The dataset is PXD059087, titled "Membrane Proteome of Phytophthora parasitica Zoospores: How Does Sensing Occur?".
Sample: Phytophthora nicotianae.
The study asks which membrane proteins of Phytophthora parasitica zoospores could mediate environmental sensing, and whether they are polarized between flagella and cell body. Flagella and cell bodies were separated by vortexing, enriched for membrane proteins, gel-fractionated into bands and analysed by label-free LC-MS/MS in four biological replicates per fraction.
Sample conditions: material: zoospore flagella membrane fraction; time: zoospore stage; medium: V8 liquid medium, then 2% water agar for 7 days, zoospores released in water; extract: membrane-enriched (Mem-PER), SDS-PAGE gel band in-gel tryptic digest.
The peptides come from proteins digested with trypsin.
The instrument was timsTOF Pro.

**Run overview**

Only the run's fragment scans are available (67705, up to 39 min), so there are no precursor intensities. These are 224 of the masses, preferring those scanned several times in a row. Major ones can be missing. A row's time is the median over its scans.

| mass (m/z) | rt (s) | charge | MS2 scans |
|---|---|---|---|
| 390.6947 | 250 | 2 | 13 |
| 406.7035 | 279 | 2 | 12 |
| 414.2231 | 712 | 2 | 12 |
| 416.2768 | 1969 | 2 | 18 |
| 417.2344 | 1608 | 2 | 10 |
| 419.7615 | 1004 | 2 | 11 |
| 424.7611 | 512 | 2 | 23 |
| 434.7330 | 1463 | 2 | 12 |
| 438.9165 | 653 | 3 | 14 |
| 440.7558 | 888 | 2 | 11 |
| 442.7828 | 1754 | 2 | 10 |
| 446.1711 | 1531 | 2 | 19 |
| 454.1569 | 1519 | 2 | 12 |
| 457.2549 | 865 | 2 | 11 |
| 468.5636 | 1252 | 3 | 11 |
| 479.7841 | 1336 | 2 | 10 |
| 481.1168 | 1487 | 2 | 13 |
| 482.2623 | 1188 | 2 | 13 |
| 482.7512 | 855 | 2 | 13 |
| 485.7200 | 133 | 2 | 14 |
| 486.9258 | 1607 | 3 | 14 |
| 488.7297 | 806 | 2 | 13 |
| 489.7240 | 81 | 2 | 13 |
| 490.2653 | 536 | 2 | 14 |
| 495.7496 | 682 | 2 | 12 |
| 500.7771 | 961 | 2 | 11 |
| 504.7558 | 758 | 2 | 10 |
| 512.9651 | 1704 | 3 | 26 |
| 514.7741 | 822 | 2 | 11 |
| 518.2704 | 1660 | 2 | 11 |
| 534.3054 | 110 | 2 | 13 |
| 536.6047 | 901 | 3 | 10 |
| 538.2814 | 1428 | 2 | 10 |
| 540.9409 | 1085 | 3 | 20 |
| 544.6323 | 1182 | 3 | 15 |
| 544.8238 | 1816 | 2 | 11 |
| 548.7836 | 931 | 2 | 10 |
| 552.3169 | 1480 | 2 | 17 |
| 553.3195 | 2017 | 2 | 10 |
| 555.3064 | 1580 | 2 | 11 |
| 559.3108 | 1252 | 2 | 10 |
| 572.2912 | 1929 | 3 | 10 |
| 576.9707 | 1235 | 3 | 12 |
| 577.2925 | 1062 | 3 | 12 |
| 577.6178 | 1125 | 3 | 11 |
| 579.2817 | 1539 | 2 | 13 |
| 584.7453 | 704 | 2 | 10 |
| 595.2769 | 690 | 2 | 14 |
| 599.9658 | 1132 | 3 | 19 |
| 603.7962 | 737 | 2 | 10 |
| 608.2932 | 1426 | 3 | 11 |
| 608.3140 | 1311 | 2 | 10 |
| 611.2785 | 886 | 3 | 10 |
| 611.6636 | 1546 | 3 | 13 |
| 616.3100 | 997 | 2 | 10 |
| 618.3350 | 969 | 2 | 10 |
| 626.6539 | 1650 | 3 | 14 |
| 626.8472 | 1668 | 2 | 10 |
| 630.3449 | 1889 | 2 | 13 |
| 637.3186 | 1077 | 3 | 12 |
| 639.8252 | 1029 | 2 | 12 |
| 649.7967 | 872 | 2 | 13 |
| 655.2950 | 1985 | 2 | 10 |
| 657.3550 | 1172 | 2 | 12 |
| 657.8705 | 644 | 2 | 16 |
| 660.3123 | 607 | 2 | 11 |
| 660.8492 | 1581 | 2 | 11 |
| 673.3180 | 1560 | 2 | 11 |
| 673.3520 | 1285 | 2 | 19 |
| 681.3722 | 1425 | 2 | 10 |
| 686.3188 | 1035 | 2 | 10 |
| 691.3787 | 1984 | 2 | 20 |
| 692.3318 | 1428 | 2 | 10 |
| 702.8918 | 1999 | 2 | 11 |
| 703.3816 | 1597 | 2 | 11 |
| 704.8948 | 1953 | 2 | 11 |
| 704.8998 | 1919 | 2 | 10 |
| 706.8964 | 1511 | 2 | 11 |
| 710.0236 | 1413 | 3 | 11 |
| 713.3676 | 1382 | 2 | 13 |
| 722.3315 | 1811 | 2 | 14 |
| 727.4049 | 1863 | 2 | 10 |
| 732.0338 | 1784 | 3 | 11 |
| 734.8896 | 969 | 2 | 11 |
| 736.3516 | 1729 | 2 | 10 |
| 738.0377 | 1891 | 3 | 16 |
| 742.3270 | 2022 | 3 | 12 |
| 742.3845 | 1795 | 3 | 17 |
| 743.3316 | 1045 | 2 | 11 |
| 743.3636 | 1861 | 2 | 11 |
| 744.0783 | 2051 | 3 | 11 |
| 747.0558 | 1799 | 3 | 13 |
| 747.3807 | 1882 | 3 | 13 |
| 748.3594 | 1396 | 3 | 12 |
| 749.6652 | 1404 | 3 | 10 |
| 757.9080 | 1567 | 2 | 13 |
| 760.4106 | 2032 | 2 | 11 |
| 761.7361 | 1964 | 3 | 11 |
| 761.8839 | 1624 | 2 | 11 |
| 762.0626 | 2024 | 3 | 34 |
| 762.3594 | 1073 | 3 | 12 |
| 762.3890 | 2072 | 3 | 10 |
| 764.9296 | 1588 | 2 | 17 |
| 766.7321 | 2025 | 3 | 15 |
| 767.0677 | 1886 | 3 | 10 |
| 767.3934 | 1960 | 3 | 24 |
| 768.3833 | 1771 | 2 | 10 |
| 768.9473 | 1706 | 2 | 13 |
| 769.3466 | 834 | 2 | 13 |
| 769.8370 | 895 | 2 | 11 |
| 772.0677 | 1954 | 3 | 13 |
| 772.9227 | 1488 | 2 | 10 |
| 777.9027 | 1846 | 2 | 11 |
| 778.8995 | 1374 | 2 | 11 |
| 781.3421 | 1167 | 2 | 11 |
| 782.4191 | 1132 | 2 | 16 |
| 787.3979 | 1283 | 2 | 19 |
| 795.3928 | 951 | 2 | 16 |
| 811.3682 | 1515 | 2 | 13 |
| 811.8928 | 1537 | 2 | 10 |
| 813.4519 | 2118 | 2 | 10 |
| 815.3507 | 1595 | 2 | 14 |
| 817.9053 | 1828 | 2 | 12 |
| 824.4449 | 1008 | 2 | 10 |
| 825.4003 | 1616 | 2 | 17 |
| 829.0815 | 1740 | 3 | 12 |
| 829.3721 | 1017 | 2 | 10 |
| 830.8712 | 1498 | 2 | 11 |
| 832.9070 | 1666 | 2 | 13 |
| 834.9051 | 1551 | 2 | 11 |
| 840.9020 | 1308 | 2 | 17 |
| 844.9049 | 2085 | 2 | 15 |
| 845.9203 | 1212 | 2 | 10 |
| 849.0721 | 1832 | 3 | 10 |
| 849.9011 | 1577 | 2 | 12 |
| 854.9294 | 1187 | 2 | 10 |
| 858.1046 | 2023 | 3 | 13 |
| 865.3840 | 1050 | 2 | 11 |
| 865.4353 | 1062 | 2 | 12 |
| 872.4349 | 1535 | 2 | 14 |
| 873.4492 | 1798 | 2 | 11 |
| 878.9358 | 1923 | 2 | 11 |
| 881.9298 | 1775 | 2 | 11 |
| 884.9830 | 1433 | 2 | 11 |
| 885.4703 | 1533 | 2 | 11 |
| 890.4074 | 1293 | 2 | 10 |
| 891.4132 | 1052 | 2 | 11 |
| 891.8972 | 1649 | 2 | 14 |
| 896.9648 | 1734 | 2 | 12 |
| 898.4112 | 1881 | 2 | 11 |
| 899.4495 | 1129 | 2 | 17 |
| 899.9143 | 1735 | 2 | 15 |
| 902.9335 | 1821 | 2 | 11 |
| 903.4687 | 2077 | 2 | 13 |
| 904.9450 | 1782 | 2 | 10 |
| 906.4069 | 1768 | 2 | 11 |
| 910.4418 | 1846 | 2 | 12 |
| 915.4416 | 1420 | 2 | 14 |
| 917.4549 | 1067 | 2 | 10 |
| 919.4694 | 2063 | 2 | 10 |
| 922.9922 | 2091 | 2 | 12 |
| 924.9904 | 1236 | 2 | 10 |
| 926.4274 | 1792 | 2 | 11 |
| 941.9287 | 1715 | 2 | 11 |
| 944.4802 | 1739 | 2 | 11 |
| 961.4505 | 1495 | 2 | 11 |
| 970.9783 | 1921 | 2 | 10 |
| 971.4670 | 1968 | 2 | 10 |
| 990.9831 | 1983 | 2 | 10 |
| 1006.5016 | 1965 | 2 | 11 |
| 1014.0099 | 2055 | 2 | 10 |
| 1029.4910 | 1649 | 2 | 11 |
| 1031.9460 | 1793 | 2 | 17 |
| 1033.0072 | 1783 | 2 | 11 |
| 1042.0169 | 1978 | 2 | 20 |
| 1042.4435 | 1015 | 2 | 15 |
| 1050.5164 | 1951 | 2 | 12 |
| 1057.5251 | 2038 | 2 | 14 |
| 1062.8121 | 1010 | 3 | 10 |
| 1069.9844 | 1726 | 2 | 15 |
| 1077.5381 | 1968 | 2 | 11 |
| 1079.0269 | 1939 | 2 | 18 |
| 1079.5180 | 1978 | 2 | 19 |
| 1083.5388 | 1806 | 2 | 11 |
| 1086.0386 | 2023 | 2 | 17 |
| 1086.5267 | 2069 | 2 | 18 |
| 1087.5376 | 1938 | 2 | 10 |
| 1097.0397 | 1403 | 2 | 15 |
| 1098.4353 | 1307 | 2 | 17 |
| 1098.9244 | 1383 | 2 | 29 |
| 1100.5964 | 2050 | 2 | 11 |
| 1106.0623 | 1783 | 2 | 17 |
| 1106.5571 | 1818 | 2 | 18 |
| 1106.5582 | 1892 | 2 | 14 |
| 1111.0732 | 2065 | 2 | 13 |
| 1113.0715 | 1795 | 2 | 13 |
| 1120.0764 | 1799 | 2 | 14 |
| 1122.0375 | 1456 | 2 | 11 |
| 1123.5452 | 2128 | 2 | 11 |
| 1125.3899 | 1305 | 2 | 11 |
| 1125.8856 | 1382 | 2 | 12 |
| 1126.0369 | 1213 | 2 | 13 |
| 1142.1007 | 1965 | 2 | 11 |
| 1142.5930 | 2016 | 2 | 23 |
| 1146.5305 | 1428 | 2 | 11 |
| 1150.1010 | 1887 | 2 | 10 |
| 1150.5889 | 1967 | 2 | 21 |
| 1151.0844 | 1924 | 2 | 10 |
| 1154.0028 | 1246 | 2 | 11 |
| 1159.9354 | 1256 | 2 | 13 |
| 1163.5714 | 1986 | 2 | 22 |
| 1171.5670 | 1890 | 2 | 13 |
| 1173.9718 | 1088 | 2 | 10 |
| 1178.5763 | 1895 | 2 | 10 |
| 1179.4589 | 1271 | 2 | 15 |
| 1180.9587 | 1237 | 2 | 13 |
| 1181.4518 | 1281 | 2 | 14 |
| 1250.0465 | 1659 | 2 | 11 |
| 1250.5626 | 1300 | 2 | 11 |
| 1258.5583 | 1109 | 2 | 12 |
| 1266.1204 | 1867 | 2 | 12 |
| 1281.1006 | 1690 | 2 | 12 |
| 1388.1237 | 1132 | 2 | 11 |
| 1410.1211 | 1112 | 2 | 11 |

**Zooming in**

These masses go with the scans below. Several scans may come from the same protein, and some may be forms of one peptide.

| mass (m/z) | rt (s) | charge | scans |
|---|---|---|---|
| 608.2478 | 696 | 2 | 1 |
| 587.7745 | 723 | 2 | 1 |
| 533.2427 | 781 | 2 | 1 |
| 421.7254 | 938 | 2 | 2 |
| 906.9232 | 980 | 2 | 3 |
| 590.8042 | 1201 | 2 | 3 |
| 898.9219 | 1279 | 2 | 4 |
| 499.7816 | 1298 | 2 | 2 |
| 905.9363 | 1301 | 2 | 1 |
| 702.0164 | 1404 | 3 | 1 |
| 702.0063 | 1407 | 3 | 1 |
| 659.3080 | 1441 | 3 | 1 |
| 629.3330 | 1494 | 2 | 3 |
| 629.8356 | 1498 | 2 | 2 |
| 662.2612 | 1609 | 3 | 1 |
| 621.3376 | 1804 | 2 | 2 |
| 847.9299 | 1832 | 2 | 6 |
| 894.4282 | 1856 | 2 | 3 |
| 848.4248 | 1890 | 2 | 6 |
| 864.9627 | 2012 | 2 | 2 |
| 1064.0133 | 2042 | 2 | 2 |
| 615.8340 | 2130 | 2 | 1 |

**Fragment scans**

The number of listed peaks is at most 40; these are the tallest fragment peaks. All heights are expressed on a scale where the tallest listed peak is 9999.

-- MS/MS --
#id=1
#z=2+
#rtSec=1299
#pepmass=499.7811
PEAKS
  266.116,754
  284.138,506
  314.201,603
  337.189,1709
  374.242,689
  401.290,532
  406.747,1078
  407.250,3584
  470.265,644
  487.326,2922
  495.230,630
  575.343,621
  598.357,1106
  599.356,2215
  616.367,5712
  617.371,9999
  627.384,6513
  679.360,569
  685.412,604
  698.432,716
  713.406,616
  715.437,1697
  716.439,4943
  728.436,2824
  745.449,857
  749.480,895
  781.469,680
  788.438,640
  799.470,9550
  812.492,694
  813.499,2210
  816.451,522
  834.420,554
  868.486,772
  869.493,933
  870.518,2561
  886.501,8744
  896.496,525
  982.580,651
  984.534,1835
Rank 1: EGPVEINLK (0.99)
From: Carboxypeptidase (L914_09258, W2NAW5)
Explained peaks: b3-H2O at 266.116; y3 at 374.242; y7++ at 406.747; y4 at 487.326; y5-H2O at 598.357; y5 at 616.367; y6 at 715.437; y7 at 812.492
Probably mixed in: ISATPEILR (2+, m/z 500.30): y3 at 401.290; b5 at 470.265; y5 at 627.384; y6 at 728.436; y7 at 799.470; y8 at 886.501

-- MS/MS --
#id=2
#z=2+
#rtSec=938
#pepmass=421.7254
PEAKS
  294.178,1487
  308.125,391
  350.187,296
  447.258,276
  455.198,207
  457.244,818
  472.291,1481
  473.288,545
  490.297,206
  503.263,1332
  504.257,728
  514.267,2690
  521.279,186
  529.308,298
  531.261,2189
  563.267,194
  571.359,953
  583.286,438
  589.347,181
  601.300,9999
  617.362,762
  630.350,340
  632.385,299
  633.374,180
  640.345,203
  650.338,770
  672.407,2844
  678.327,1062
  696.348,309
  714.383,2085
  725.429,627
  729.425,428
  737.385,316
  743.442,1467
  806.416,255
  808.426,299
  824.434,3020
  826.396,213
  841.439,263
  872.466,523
Rank 1: QLSGYFK (0.99)
From: Carboxypeptidase (L914_09258, W2NAW5)
Explained peaks: y2 at 294.178; SGY internal at 308.125; y3 at 457.244; y4 at 514.267; b5-H2O at 531.261; y5-H2O at 583.286; y5 at 601.300; b6-H2O at 678.327; y6 at 714.383

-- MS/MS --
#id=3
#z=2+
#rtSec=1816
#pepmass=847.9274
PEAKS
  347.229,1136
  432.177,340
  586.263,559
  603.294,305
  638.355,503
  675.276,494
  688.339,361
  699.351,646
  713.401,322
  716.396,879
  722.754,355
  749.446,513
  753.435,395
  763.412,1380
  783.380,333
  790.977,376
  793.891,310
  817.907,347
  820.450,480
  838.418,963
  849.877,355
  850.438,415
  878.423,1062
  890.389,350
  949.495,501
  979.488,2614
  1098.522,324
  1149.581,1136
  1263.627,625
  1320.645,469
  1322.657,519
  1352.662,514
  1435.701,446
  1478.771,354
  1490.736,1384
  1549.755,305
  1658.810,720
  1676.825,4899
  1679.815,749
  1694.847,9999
Rank 1: GFGIGNGLTDPEVQYK (0.99)
From: Carboxypeptidase (L914_09258, W2NAW5)
Explained peaks: b7-NH3 at 586.263; b7 at 603.294; b8-NH3 at 699.351; y6 at 763.412; y7 at 878.423; y8 at 979.488; y10 at 1149.581; y11 at 1263.627; y12 at 1320.645; y14 at 1490.736; prec at 1694.847

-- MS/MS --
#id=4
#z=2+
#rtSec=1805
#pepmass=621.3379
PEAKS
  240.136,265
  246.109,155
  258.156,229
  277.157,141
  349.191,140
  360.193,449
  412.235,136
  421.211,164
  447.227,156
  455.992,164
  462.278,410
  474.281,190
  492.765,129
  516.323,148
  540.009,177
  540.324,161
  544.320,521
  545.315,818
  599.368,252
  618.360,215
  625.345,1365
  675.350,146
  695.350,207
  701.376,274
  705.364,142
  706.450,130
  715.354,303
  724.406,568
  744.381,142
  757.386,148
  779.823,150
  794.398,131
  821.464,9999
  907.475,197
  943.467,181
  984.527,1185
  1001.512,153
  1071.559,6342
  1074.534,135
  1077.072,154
Rank 1: AVSYPVYLAMK (0.99)
From: Carboxypeptidase (L914_09258, W2NAW5)
Explained peaks: b3-H2O at 240.136; YL internal at 277.157; y3 at 349.191; YPV internal at 360.193; b4 at 421.211; VSYP internal at 447.227; y4 at 462.278; y8++ at 492.765; y5 at 625.345; y6 at 724.406; y7 at 821.464; y8 at 984.527; y9 at 1071.559

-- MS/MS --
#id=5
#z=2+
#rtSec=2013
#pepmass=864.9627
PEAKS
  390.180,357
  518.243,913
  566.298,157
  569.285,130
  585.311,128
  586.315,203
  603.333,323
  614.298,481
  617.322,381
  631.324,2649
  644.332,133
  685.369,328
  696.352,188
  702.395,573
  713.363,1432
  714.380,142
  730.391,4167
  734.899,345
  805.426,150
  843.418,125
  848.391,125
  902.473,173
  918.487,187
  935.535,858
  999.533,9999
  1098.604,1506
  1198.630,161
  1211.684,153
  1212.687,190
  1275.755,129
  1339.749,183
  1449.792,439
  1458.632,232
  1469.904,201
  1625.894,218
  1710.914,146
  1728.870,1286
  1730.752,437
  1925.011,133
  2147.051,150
Rank 1: NFQQLVPPM[+15.9949]LEAGIR (0.90)
From: Carboxypeptidase (L914_09258, W2NAW5)
Explained peaks: b3 at 390.180; b4 at 518.243; b5-NH3 at 614.298; b5 at 631.324; a6 at 702.395; b6-NH3 at 713.363; b6 at 730.391; y7 at 805.426; y8 at 902.473; y9-CH4SO at 935.535; y9 at 999.533; y10 at 1098.604; y11 at 1211.684; y11 isotope at 1212.687; y12-CH4SO at 1275.755; y12 at 1339.749; y13-H2O at 1449.792

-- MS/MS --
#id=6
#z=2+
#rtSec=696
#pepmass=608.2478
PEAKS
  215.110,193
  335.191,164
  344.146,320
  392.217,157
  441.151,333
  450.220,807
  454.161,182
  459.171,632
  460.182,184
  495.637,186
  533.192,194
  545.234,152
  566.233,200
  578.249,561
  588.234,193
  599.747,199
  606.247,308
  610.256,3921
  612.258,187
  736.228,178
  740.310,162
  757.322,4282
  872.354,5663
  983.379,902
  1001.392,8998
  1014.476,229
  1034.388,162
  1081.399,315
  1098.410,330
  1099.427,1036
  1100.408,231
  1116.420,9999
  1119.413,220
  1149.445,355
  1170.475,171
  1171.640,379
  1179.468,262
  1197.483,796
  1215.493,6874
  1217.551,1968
Rank 1: VDEDFC[+57.0215]DSTK (0.99)
From: Carboxypeptidase (L914_09258, W2NAW5)
Explained peaks: y3 at 335.191; b3 at 344.146; y4 at 450.220; b4 at 459.171; a5 at 578.249; b5-H2O at 588.234; b5 at 606.247; y5 at 610.256; y6 at 757.322; y7 at 872.354; y8-H2O at 983.379; y8 at 1001.392; y9-H2O at 1098.410; y9 at 1116.420; prec at 1215.493

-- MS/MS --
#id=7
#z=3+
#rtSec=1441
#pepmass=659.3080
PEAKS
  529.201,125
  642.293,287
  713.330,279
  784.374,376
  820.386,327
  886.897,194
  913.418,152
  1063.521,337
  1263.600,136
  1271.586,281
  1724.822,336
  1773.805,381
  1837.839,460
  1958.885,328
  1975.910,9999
Rank 1: HDEFLAAEDKDWTVDGK (0.90)
From: Carboxypeptidase (L914_09258, W2NAW5)
Explained peaks: b4 at 529.201; b5 at 642.293; b6 at 713.330; b7 at 784.374; y7 at 820.386; b15++ at 886.897; b8 at 913.418; y9 at 1063.521; y11 at 1263.600; b11 at 1271.586; prec at 1975.910

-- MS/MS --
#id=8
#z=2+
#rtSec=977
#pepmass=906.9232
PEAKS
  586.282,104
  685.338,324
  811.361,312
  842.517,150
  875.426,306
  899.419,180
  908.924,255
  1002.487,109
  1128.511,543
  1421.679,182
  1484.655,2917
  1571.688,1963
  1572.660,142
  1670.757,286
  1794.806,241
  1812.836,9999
Rank 1: AAVSPC[+57.0215]VGM[+15.9949]ISSC[+57.0215]QTTK (0.90)
From: Carboxypeptidase (L914_09258, W2NAW5)
Explained peaks: b7 at 685.338; y7 at 811.361; b10 at 1002.487; y10 at 1128.511; y13 at 1484.655; y14 at 1571.688; y15 at 1670.757; prec at 1812.836

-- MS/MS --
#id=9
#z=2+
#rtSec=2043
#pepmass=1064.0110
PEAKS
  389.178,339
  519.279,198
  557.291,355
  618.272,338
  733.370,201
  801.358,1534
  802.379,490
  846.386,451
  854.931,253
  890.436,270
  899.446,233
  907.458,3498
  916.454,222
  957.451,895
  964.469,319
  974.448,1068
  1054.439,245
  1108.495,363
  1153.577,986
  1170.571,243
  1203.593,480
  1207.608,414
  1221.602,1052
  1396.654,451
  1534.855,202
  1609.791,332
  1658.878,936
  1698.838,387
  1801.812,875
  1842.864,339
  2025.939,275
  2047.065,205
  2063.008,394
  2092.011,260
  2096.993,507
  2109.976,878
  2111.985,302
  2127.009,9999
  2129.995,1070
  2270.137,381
Rank 1: ANVM[+15.9949]WIDQPVGVGFSYGDR (0.90)
From: Carboxypeptidase (L914_09258, W2NAW5)
Explained peaks: b5 at 618.272; y7 at 801.358; b7 at 846.386; y9 at 957.451; b8 at 974.448; y11 at 1153.577; b10 at 1170.571; y13 at 1396.654; y16 at 1842.864; prec at 2127.009

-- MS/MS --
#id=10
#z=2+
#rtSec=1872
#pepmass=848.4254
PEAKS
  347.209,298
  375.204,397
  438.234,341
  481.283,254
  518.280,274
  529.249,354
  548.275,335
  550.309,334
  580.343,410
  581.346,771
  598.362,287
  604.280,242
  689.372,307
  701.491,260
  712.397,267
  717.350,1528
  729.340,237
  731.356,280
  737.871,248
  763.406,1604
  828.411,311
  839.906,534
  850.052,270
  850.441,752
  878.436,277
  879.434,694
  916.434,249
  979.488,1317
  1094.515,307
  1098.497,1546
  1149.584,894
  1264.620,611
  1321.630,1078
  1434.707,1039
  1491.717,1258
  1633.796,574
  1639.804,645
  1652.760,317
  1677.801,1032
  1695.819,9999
Compared with scan 3, this peptide measures about 1.00 Da heavier. The peaks in common include scan 3's y6, y7, y8 and y10. Moved by the same mass: that scan's b7 to 604.280, y11 to 1264.620, y12 to 1321.630, y14 to 1491.717.
Rank 1: GFGIGN[+0.9840]GLTDPEVQYK (0.99)
From: Carboxypeptidase (L914_09258, W2NAW5)
Explained peaks: a4 at 347.209; b4 at 375.204; y3 at 438.234; b6-H2O at 529.249; b7 at 604.280; b8 at 717.350; y14-NH3++ at 737.871; y6 at 763.406; prec-NH3++ at 839.906; y7 at 878.436; y8 at 979.488; y10 at 1149.584; y11 at 1264.620; y12 at 1321.630; y13 at 1434.707; y14 at 1491.717; prec at 1695.819

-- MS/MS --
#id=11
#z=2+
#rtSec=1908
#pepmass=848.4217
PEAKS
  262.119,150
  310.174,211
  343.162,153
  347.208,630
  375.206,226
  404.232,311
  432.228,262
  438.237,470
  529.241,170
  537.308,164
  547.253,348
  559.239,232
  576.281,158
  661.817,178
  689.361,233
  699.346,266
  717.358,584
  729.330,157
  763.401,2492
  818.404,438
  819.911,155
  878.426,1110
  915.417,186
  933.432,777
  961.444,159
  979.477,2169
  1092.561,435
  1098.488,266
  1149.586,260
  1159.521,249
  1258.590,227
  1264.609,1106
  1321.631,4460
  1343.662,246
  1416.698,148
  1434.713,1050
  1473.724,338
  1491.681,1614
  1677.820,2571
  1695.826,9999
The same precursor as scan 10. Recurring here: scan 10's y3, y6, y7, y8, y10, y11, y12 and y13.
Rank 1: GFGIGN[+0.9840]GLTDPEVQYK (0.99)
From: Carboxypeptidase (L914_09258, W2NAW5)
Explained peaks: b3 at 262.119; y2 at 310.174; GIGN[+0.9840] internal at 343.162; a4 at 347.208; b4 at 375.206; a5 at 404.232; b5 at 432.228; y3 at 438.237; b6-H2O at 529.241; y4 at 537.308; b6 at 547.253; a8 at 689.361; b8-H2O at 699.346; b8 at 717.358; y6 at 763.401; b9 at 818.404; y15++ at 819.911; y7 at 878.426; b10-H2O at 915.417; b10 at 933.432; y8 at 979.477; y9 at 1092.561; y10 at 1149.586; b12 at 1159.521; b13 at 1258.590; y11 at 1264.609; y12 at 1321.631; y13-H2O at 1416.698; y13 at 1434.713; y14-H2O at 1473.724; prec at 1695.826

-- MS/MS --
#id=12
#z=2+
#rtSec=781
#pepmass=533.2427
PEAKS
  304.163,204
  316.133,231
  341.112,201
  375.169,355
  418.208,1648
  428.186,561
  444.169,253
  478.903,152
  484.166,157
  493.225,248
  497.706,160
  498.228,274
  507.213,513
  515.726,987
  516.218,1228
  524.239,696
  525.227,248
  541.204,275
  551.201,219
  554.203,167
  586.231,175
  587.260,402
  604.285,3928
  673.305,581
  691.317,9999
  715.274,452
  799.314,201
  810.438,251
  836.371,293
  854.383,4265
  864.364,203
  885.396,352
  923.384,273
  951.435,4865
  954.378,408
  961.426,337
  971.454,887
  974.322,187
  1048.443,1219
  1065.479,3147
Rank 1: NPYSWNER (0.99)
From: Carboxypeptidase (L914_09258, W2NAW5)
Explained peaks: y2 at 304.163; b3 at 375.169; y3 at 418.208; prec-H2O++ at 524.239; y4-NH3 at 587.260; y4 at 604.285; y5-H2O at 673.305; y5 at 691.317; y6-H2O at 836.371; y6 at 854.383; y7 at 951.435; prec at 1065.479

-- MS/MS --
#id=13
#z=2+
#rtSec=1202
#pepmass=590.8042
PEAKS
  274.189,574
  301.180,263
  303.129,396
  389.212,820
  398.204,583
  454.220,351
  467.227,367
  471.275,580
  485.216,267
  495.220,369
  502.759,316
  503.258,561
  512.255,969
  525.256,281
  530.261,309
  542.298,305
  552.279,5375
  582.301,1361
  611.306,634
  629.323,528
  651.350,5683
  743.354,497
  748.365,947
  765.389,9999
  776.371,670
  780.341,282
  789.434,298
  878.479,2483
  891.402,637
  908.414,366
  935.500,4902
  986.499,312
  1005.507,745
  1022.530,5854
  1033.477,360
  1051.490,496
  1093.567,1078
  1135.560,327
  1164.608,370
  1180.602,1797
Rank 1: SASGLNVYDVR (0.99)
From: Carboxypeptidase (L914_09258, W2NAW5)
Explained peaks: y2 at 274.189; b4 at 303.129; y3 at 389.212; b5-H2O at 398.204; y9-H2O++ at 502.759; y9-NH3++ at 503.258; b6-H2O at 512.255; b6 at 530.261; y4 at 552.279; b7-H2O at 611.306; b7 at 629.323; y5 at 651.350; y6-NH3 at 748.365; y6 at 765.389; y7 at 878.479; y8 at 935.500; y9-NH3 at 1005.507; y9 at 1022.530; y10 at 1093.567; prec at 1180.602

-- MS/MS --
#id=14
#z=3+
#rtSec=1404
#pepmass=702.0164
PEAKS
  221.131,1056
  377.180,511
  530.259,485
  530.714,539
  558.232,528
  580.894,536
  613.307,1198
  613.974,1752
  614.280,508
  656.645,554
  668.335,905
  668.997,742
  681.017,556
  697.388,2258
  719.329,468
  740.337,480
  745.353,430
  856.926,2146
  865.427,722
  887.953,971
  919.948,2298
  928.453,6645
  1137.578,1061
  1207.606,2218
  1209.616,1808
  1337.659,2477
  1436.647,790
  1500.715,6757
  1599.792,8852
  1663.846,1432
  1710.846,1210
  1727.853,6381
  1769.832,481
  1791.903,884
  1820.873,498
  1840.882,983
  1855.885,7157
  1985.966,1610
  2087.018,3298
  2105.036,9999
Rank 1: TFQQVYEAGHM[+15.9949]VPLDQPK (0.85)
From: Carboxypeptidase (L914_09258, W2NAW5)
Explained peaks: a2 at 221.131; b3 at 377.180; y6 at 697.388; y16-NH3++ at 919.948; y16++ at 928.453; y10 at 1137.578; y12 at 1337.659; y13 at 1500.715; y14 at 1599.792; y15-CH4SO at 1663.846; y15-NH3 at 1710.846; y15 at 1727.853; y16-CH4SO at 1791.903; y16 at 1855.885; y17-NH3 at 1985.966

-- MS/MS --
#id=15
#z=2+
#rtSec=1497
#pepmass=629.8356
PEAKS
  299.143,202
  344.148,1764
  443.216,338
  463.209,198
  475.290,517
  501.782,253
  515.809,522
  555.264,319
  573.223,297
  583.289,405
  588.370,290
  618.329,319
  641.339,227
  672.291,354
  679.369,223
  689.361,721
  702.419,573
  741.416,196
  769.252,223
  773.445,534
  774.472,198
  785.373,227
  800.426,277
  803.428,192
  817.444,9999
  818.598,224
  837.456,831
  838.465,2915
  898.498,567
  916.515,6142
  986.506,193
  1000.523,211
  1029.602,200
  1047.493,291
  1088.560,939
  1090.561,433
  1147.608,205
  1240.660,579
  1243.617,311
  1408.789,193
Rank 1: DDLVNNLGTVAK (0.85)
From: Endoplasmin (AM587_10017650, A0A0W8C7F1)
Explained peaks: b3 at 344.148; b4 at 443.216; y5 at 475.290; y6 at 588.370; y7 at 702.419; y9-NH3 at 898.498

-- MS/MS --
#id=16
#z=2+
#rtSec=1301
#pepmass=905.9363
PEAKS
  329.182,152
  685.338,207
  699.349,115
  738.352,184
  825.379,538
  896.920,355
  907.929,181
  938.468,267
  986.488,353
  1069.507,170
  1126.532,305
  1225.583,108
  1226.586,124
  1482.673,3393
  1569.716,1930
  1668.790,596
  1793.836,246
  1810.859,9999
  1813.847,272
Against scan 8, the neutral mass is about 1.97 Da lighter. Shared peaks include scan 8's b7. Shifted by that mass: scan 8's y10 to 1126.532, y13 to 1482.673, y14 to 1569.716, y15 to 1668.790.
Rank 1: AAVSPC[+57.0215]VGMISSC[+71.0371]QTTK (0.70)
From: Carboxypeptidase (L914_09258, W2NAW5), if the peptide is right
Explained peaks: b4 at 329.182; b7 at 685.338; y6 at 738.352; y7 at 825.379; prec-H2O++ at 896.920; y8 at 938.468; b10 at 986.488; y9 at 1069.507; y10 at 1126.532; y11 at 1225.583; y11 isotope at 1226.586; y13 at 1482.673; y14 at 1569.716; y15 at 1668.790; prec at 1810.859

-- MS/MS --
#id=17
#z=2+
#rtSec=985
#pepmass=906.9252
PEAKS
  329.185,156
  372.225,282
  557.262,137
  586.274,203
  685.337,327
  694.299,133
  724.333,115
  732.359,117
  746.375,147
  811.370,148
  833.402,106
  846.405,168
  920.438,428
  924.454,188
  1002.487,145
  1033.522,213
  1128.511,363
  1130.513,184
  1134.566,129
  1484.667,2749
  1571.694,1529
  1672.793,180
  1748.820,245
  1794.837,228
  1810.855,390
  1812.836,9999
Same precursor as scan 8 and at about the same time. The peaks in common include scan 8's b7, b10, y7, y10, y13 and y14.
Rank 1: AAVSPC[+57.0215]VGM[+15.9949]ISSC[+57.0215]QTTK (0.99)
From: Carboxypeptidase (L914_09258, W2NAW5)
Explained peaks: b4 at 329.185; b6 at 586.274; b7 at 685.337; y12++ at 694.299; y6 at 724.333; y7 at 811.370; y8 at 924.454; b10 at 1002.487; y10 at 1128.511; y13 at 1484.667; y14 at 1571.694; prec at 1812.836

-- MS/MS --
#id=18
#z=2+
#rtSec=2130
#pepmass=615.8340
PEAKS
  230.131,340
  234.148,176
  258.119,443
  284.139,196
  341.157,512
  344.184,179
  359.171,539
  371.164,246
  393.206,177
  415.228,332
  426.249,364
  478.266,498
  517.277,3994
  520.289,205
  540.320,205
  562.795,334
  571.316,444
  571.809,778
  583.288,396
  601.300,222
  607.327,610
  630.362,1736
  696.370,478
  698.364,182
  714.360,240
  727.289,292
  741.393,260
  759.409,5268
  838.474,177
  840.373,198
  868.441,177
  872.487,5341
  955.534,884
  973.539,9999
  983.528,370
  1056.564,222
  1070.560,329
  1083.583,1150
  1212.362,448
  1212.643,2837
Rank 1: AWTLELPWSK (0.99)
From: Carboxypeptidase (L914_09258, W2NAW5)
Explained peaks: a2 at 230.131; y2 at 234.148; b2 at 258.119; PW internal at 284.139; b3-H2O at 341.157; TLE internal at 344.184; b3 at 359.171; y8-H2O++ at 478.266; y4 at 517.277; y9-H2O++ at 571.316; b5-H2O at 583.288; b5 at 601.300; prec-NH3++ at 607.327; y5 at 630.362; b6-H2O at 696.370; y6-H2O at 741.393; y6 at 759.409; y7 at 872.487; y8-H2O at 955.534; y8 at 973.539

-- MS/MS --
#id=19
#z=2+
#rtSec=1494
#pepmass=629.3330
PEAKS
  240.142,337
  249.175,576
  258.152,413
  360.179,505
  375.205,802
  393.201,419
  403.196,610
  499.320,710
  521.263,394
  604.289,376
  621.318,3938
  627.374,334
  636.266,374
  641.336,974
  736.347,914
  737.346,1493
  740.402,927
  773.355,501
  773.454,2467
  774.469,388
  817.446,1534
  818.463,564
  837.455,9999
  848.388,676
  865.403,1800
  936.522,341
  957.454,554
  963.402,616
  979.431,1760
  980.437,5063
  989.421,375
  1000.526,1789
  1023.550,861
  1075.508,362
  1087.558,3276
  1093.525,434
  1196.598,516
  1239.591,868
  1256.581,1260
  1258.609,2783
Compared with scan 4, this peptide measures about 15.99 Da heavier. Shifted by that mass: that scan's y5 to 641.336, y6 to 740.402, y7 to 837.455, y8 to 1000.526, y9 to 1087.558.
Rank 1: AVSYPVYLAM[+15.9949]K (0.99)
From: Carboxypeptidase (L914_09258, W2NAW5)
Explained peaks: b4-H2O at 403.196; y5 at 641.336; y6 at 740.402; y7-CH4SO at 773.454; y7 at 837.455; y8-CH4SO at 936.522; y8 at 1000.526; y9-CH4SO at 1023.550; y9 at 1087.558; b10-H2O at 1093.525

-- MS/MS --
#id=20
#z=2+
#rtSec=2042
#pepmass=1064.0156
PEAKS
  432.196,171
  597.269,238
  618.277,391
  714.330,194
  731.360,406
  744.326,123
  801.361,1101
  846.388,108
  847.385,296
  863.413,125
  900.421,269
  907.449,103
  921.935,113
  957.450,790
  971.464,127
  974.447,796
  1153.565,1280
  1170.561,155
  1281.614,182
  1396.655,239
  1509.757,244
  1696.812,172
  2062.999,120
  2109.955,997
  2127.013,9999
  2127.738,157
The same precursor as scan 9 and at about the same time. Shared peaks include scan 9's b5, b7, b8, b10, y7, y9, y11 and y13.
Rank 1: ANVM[+15.9949]WIDQPVGVGFSYGDR (0.90)
From: Carboxypeptidase (L914_09258, W2NAW5)
Explained peaks: b4 at 432.196; y5 at 597.269; b5 at 618.277; b6-NH3 at 714.330; b6 at 731.360; y6 at 744.326; y7 at 801.361; b7 at 846.388; y8 at 900.421; y16++ at 921.935; y9 at 957.450; y17++ at 971.464; b8 at 974.447; y11 at 1153.565; b10 at 1170.561; y12 at 1281.614; y13 at 1396.655; y14 at 1509.757; prec at 2127.013

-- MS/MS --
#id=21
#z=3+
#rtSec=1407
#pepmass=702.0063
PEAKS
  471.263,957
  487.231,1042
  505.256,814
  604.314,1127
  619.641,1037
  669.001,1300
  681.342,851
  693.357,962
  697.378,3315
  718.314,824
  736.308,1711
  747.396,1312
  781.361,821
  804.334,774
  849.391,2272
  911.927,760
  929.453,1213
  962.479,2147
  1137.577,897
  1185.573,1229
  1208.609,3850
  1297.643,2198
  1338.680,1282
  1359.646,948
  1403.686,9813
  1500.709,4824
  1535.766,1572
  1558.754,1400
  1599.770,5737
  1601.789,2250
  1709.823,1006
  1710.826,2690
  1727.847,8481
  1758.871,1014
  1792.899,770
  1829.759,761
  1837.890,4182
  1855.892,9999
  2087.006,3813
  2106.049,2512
The same precursor as scan 14 and at about the same time. Shared peaks include scan 14's y6, y10, y13, y14, y15 and y16.
Rank 1: TFQQVYEAGHM[+15.9949]VPLDQPK (0.70)
From: Carboxypeptidase (L914_09258, W2NAW5), if the peptide is right
Explained peaks: b4-H2O at 487.231; b5 at 604.314; y6 at 697.378; y10 at 1137.577; y11 at 1208.609; y13 at 1500.709; y14 at 1599.770; y15-H2O at 1709.823; y15-NH3 at 1710.826; y15 at 1727.847; y16-H2O at 1837.890; y16 at 1855.892

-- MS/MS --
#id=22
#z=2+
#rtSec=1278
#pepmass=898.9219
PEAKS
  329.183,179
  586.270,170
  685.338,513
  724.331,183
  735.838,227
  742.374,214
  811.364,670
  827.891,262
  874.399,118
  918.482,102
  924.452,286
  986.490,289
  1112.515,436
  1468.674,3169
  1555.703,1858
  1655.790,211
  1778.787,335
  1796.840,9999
Compared with scan 8, this peptide measures about 16.00 Da lighter. The peaks in common include that scan's b7 and y7. Moved by the same mass: that scan's b10 to 986.490, y10 to 1112.515, y13 to 1468.674, y14 to 1555.703.
Rank 1: AAVSPC[+57.0215]VGMISSC[+57.0215]QTTK (0.99)
From: Carboxypeptidase (L914_09258, W2NAW5)
Explained peaks: b4 at 329.183; b6 at 586.270; b7 at 685.338; y6 at 724.331; y7 at 811.364; y15++ at 827.891; y8 at 924.452; b10 at 986.490; y10 at 1112.515; y13 at 1468.674; y14 at 1555.703; prec at 1796.840

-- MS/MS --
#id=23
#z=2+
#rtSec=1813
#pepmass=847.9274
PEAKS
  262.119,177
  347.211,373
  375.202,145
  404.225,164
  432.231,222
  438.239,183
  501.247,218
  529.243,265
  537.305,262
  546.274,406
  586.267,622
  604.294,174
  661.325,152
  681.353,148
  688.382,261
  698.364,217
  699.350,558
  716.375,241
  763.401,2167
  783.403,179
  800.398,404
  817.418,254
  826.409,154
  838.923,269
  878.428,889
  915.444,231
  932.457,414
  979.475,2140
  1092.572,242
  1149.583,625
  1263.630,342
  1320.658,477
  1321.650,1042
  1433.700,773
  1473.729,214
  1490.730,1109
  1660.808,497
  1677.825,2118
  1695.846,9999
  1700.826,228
Same precursor as scan 3 and at about the same time. Recurring here: that scan's y6, y7, y8, y10, y11, y12 and y14.
Rank 1: GFGIGNGLTDPEVQYK (0.99)
From: Carboxypeptidase (L914_09258, W2NAW5)
Explained peaks: b3 at 262.119; a4 at 347.211; b4 at 375.202; b5 at 432.231; y3 at 438.239; b6-NH3 at 529.243; y4 at 537.305; b6 at 546.274; b7-NH3 at 586.267; a8 at 688.382; b8-H2O at 698.364; b8-NH3 at 699.350; b8 at 716.375; y6 at 763.401; b9-NH3 at 800.398; b9 at 817.418; prec-H2O++ at 838.923; y7 at 878.428; b10 at 932.457; y8 at 979.475; y9 at 1092.572; y10 at 1149.583; y11 at 1263.630; y12 at 1320.658; y13 at 1433.700; y14-NH3 at 1473.729; y14 at 1490.730

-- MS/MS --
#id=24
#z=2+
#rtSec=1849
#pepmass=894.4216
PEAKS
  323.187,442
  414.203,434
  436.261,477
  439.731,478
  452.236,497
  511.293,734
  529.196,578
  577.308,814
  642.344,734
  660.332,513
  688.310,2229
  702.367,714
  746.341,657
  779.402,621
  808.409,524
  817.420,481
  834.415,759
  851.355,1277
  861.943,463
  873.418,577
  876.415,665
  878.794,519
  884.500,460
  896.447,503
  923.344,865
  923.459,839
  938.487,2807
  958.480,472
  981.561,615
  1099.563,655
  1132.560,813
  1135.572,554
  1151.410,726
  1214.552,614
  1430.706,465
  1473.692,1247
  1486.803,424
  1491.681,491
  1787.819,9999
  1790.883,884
Rank 1: no reliable match

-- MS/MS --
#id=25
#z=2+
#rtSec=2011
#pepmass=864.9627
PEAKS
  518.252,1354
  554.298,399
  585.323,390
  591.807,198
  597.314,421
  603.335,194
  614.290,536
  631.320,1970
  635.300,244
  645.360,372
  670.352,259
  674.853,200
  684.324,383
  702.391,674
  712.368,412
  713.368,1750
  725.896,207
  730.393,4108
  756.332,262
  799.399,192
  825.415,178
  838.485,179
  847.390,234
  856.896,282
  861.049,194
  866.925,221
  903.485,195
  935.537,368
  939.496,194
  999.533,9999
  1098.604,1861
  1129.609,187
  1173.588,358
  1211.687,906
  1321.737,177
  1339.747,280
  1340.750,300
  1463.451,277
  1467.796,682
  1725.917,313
The same precursor as scan 5 and at about the same time. The peaks in common include scan 5's b5, b6, y9, y10, y11 and y12.
Rank 1: NFQQLVPPM[+15.9949]LEAGIR (0.90)
From: Carboxypeptidase (L914_09258, W2NAW5)
Explained peaks: b5-NH3 at 614.290; b5 at 631.320; b6-NH3 at 713.368; y13-NH3++ at 725.896; b6 at 730.393; y8-CH4SO at 838.485; y9-CH4SO at 935.537; y9 at 999.533; y10 at 1098.604; y11 at 1211.687; y12-H2O at 1321.737; y12 at 1339.747; y12 isotope at 1340.750; y13 at 1467.796

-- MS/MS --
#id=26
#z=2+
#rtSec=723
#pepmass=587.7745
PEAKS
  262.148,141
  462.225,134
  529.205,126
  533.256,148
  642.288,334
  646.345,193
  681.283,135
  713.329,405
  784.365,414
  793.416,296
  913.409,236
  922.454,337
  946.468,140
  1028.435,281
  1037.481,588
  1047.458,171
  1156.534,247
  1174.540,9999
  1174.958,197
Compared with scan 7, this peptide measures about 801.37 Da lighter. Shared peaks include that scan's b4, b5, b6, b7 and b8. Moved by the same mass: scan 7's y11 to 462.225 (y4 here).
Rank 1: HDEFLAAEDK (0.99)
From: Carboxypeptidase (L914_09258, W2NAW5)
Explained peaks: y4 at 462.225; b4 at 529.205; y5 at 533.256; b5 at 642.288; y6 at 646.345; b6 at 713.329; b7 at 784.365; y7 at 793.416; b8 at 913.409; y8 at 922.454; b9 at 1028.435; y9 at 1037.481; prec at 1174.540

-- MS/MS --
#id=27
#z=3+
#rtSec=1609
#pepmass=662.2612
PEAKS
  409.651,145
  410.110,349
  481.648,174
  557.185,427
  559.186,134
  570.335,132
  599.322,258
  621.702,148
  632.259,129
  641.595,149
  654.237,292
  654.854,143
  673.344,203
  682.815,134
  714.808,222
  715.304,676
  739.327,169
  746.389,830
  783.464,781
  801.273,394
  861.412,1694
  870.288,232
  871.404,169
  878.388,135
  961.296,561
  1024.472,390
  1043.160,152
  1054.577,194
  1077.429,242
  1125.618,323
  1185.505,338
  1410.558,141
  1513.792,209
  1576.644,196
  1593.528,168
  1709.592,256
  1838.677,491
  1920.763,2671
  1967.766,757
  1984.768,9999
Rank 1: C[+39.9949]EHFPM[+15.9949]C[+57.0215]YDFSHVEK (0.70)
From: Carboxypeptidase (L914_09258, W2NAW5), if the peptide is right
Explained peaks: b3 at 410.110; b4 at 557.185; y5 at 599.322; b5 at 654.237; y11++ at 714.808; y6 at 746.389; b6 at 801.273; y7 at 861.412; b7 at 961.296; y8 at 1024.472; y11-H2O at 1410.558; b13 at 1709.592; b14 at 1838.677; prec at 1984.768

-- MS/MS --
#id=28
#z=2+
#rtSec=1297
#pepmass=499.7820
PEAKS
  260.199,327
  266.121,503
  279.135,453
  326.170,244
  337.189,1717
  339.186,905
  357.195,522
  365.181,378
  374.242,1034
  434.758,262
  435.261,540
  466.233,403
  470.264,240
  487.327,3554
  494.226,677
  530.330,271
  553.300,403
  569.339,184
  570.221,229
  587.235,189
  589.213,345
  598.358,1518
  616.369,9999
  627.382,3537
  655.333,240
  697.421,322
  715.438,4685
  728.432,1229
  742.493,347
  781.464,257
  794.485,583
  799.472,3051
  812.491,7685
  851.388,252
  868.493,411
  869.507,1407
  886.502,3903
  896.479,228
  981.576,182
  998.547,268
Same precursor as scan 1 and at about the same time. The peaks in common include scan 1's y3, y4, y5, y6 and y7.
Rank 1: EGPVEINLK (0.99)
From: Carboxypeptidase (L914_09258, W2NAW5)
Explained peaks: y2 at 260.199; PVE internal at 326.170; b4-H2O at 365.181; y3 at 374.242; y8++ at 435.261; y4 at 487.327; b5-H2O at 494.226; PVEIN internal at 553.300; y5-H2O at 598.358; y5 at 616.369; y6-H2O at 697.421; y6 at 715.438; y7-H2O at 794.485; y7 at 812.491; y8 at 869.507
Probably mixed in: ISATPEILR (2+, m/z 500.30): b5 at 470.264; y4 at 530.330; y5 at 627.382; y6 at 728.432; y7 at 799.472; y8 at 886.502

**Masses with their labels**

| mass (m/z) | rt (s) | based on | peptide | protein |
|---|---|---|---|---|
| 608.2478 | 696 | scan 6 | VDEDFC[+57.0215]DSTK | Carboxypeptidase (W2NAW5) |
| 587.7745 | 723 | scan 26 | HDEFLAAEDK | Carboxypeptidase (W2NAW5) |
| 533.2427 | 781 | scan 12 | NPYSWNER | Carboxypeptidase (W2NAW5) |
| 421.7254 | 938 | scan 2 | QLSGYFK | Carboxypeptidase (W2NAW5) |
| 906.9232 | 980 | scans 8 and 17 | AAVSPC[+57.0215]VGM[+15.9949]ISSC[+57.0215]QTTK | Carboxypeptidase (W2NAW5) |
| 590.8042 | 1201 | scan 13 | SASGLNVYDVR | Carboxypeptidase (W2NAW5) |
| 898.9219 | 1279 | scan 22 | AAVSPC[+57.0215]VGMISSC[+57.0215]QTTK | Carboxypeptidase (W2NAW5) |
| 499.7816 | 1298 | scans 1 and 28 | EGPVEINLK | Carboxypeptidase (W2NAW5) |
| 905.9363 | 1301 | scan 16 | AAVSPC[+57.0215]VGMISSC[+71.0371]QTTK (uncertain) | Carboxypeptidase (W2NAW5), if the peptide is right |
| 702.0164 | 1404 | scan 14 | TFQQVYEAGHM[+15.9949]VPLDQPK | Carboxypeptidase (W2NAW5) |
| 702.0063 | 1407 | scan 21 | TFQQVYEAGHM[+15.9949]VPLDQPK (uncertain) | Carboxypeptidase (W2NAW5), if the peptide is right |
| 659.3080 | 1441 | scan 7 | HDEFLAAEDKDWTVDGK | Carboxypeptidase (W2NAW5) |
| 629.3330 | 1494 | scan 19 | AVSYPVYLAM[+15.9949]K | Carboxypeptidase (W2NAW5) |
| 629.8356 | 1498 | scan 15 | DDLVNNLGTVAK | Endoplasmin (A0A0W8C7F1) |
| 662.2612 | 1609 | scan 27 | C[+39.9949]EHFPM[+15.9949]C[+57.0215]YDFSHVEK (uncertain) | Carboxypeptidase (W2NAW5), if the peptide is right |
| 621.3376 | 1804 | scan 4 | AVSYPVYLAMK | Carboxypeptidase (W2NAW5) |
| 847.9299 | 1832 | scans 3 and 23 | GFGIGNGLTDPEVQYK | Carboxypeptidase (W2NAW5) |
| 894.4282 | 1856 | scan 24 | unknown | - |
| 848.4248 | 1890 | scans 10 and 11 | GFGIGN[+0.9840]GLTDPEVQYK | Carboxypeptidase (W2NAW5) |
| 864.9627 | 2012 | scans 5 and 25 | NFQQLVPPM[+15.9949]LEAGIR | Carboxypeptidase (W2NAW5) |
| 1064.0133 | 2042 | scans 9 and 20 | ANVM[+15.9949]WIDQPVGVGFSYGDR | Carboxypeptidase (W2NAW5) |
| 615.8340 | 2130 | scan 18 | AWTLELPWSK | Carboxypeptidase (W2NAW5) |

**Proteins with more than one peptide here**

- Scans 1, 2, 3, 4, 5, 6, 7, 8, 9, 10, 11, 12, 13, 14, 17, 18, 19, 20, 22, 23, 25, 26 and 28: 14 peptides of Carboxypeptidase (L914_09258, W2NAW5). These scans cover residues 54-70, 129-155, 215-239, 254-281, 300-310, 365-379, 398-424 and 436-453 of its 496 residues. Scans 16, 21 and 27 may belong here too.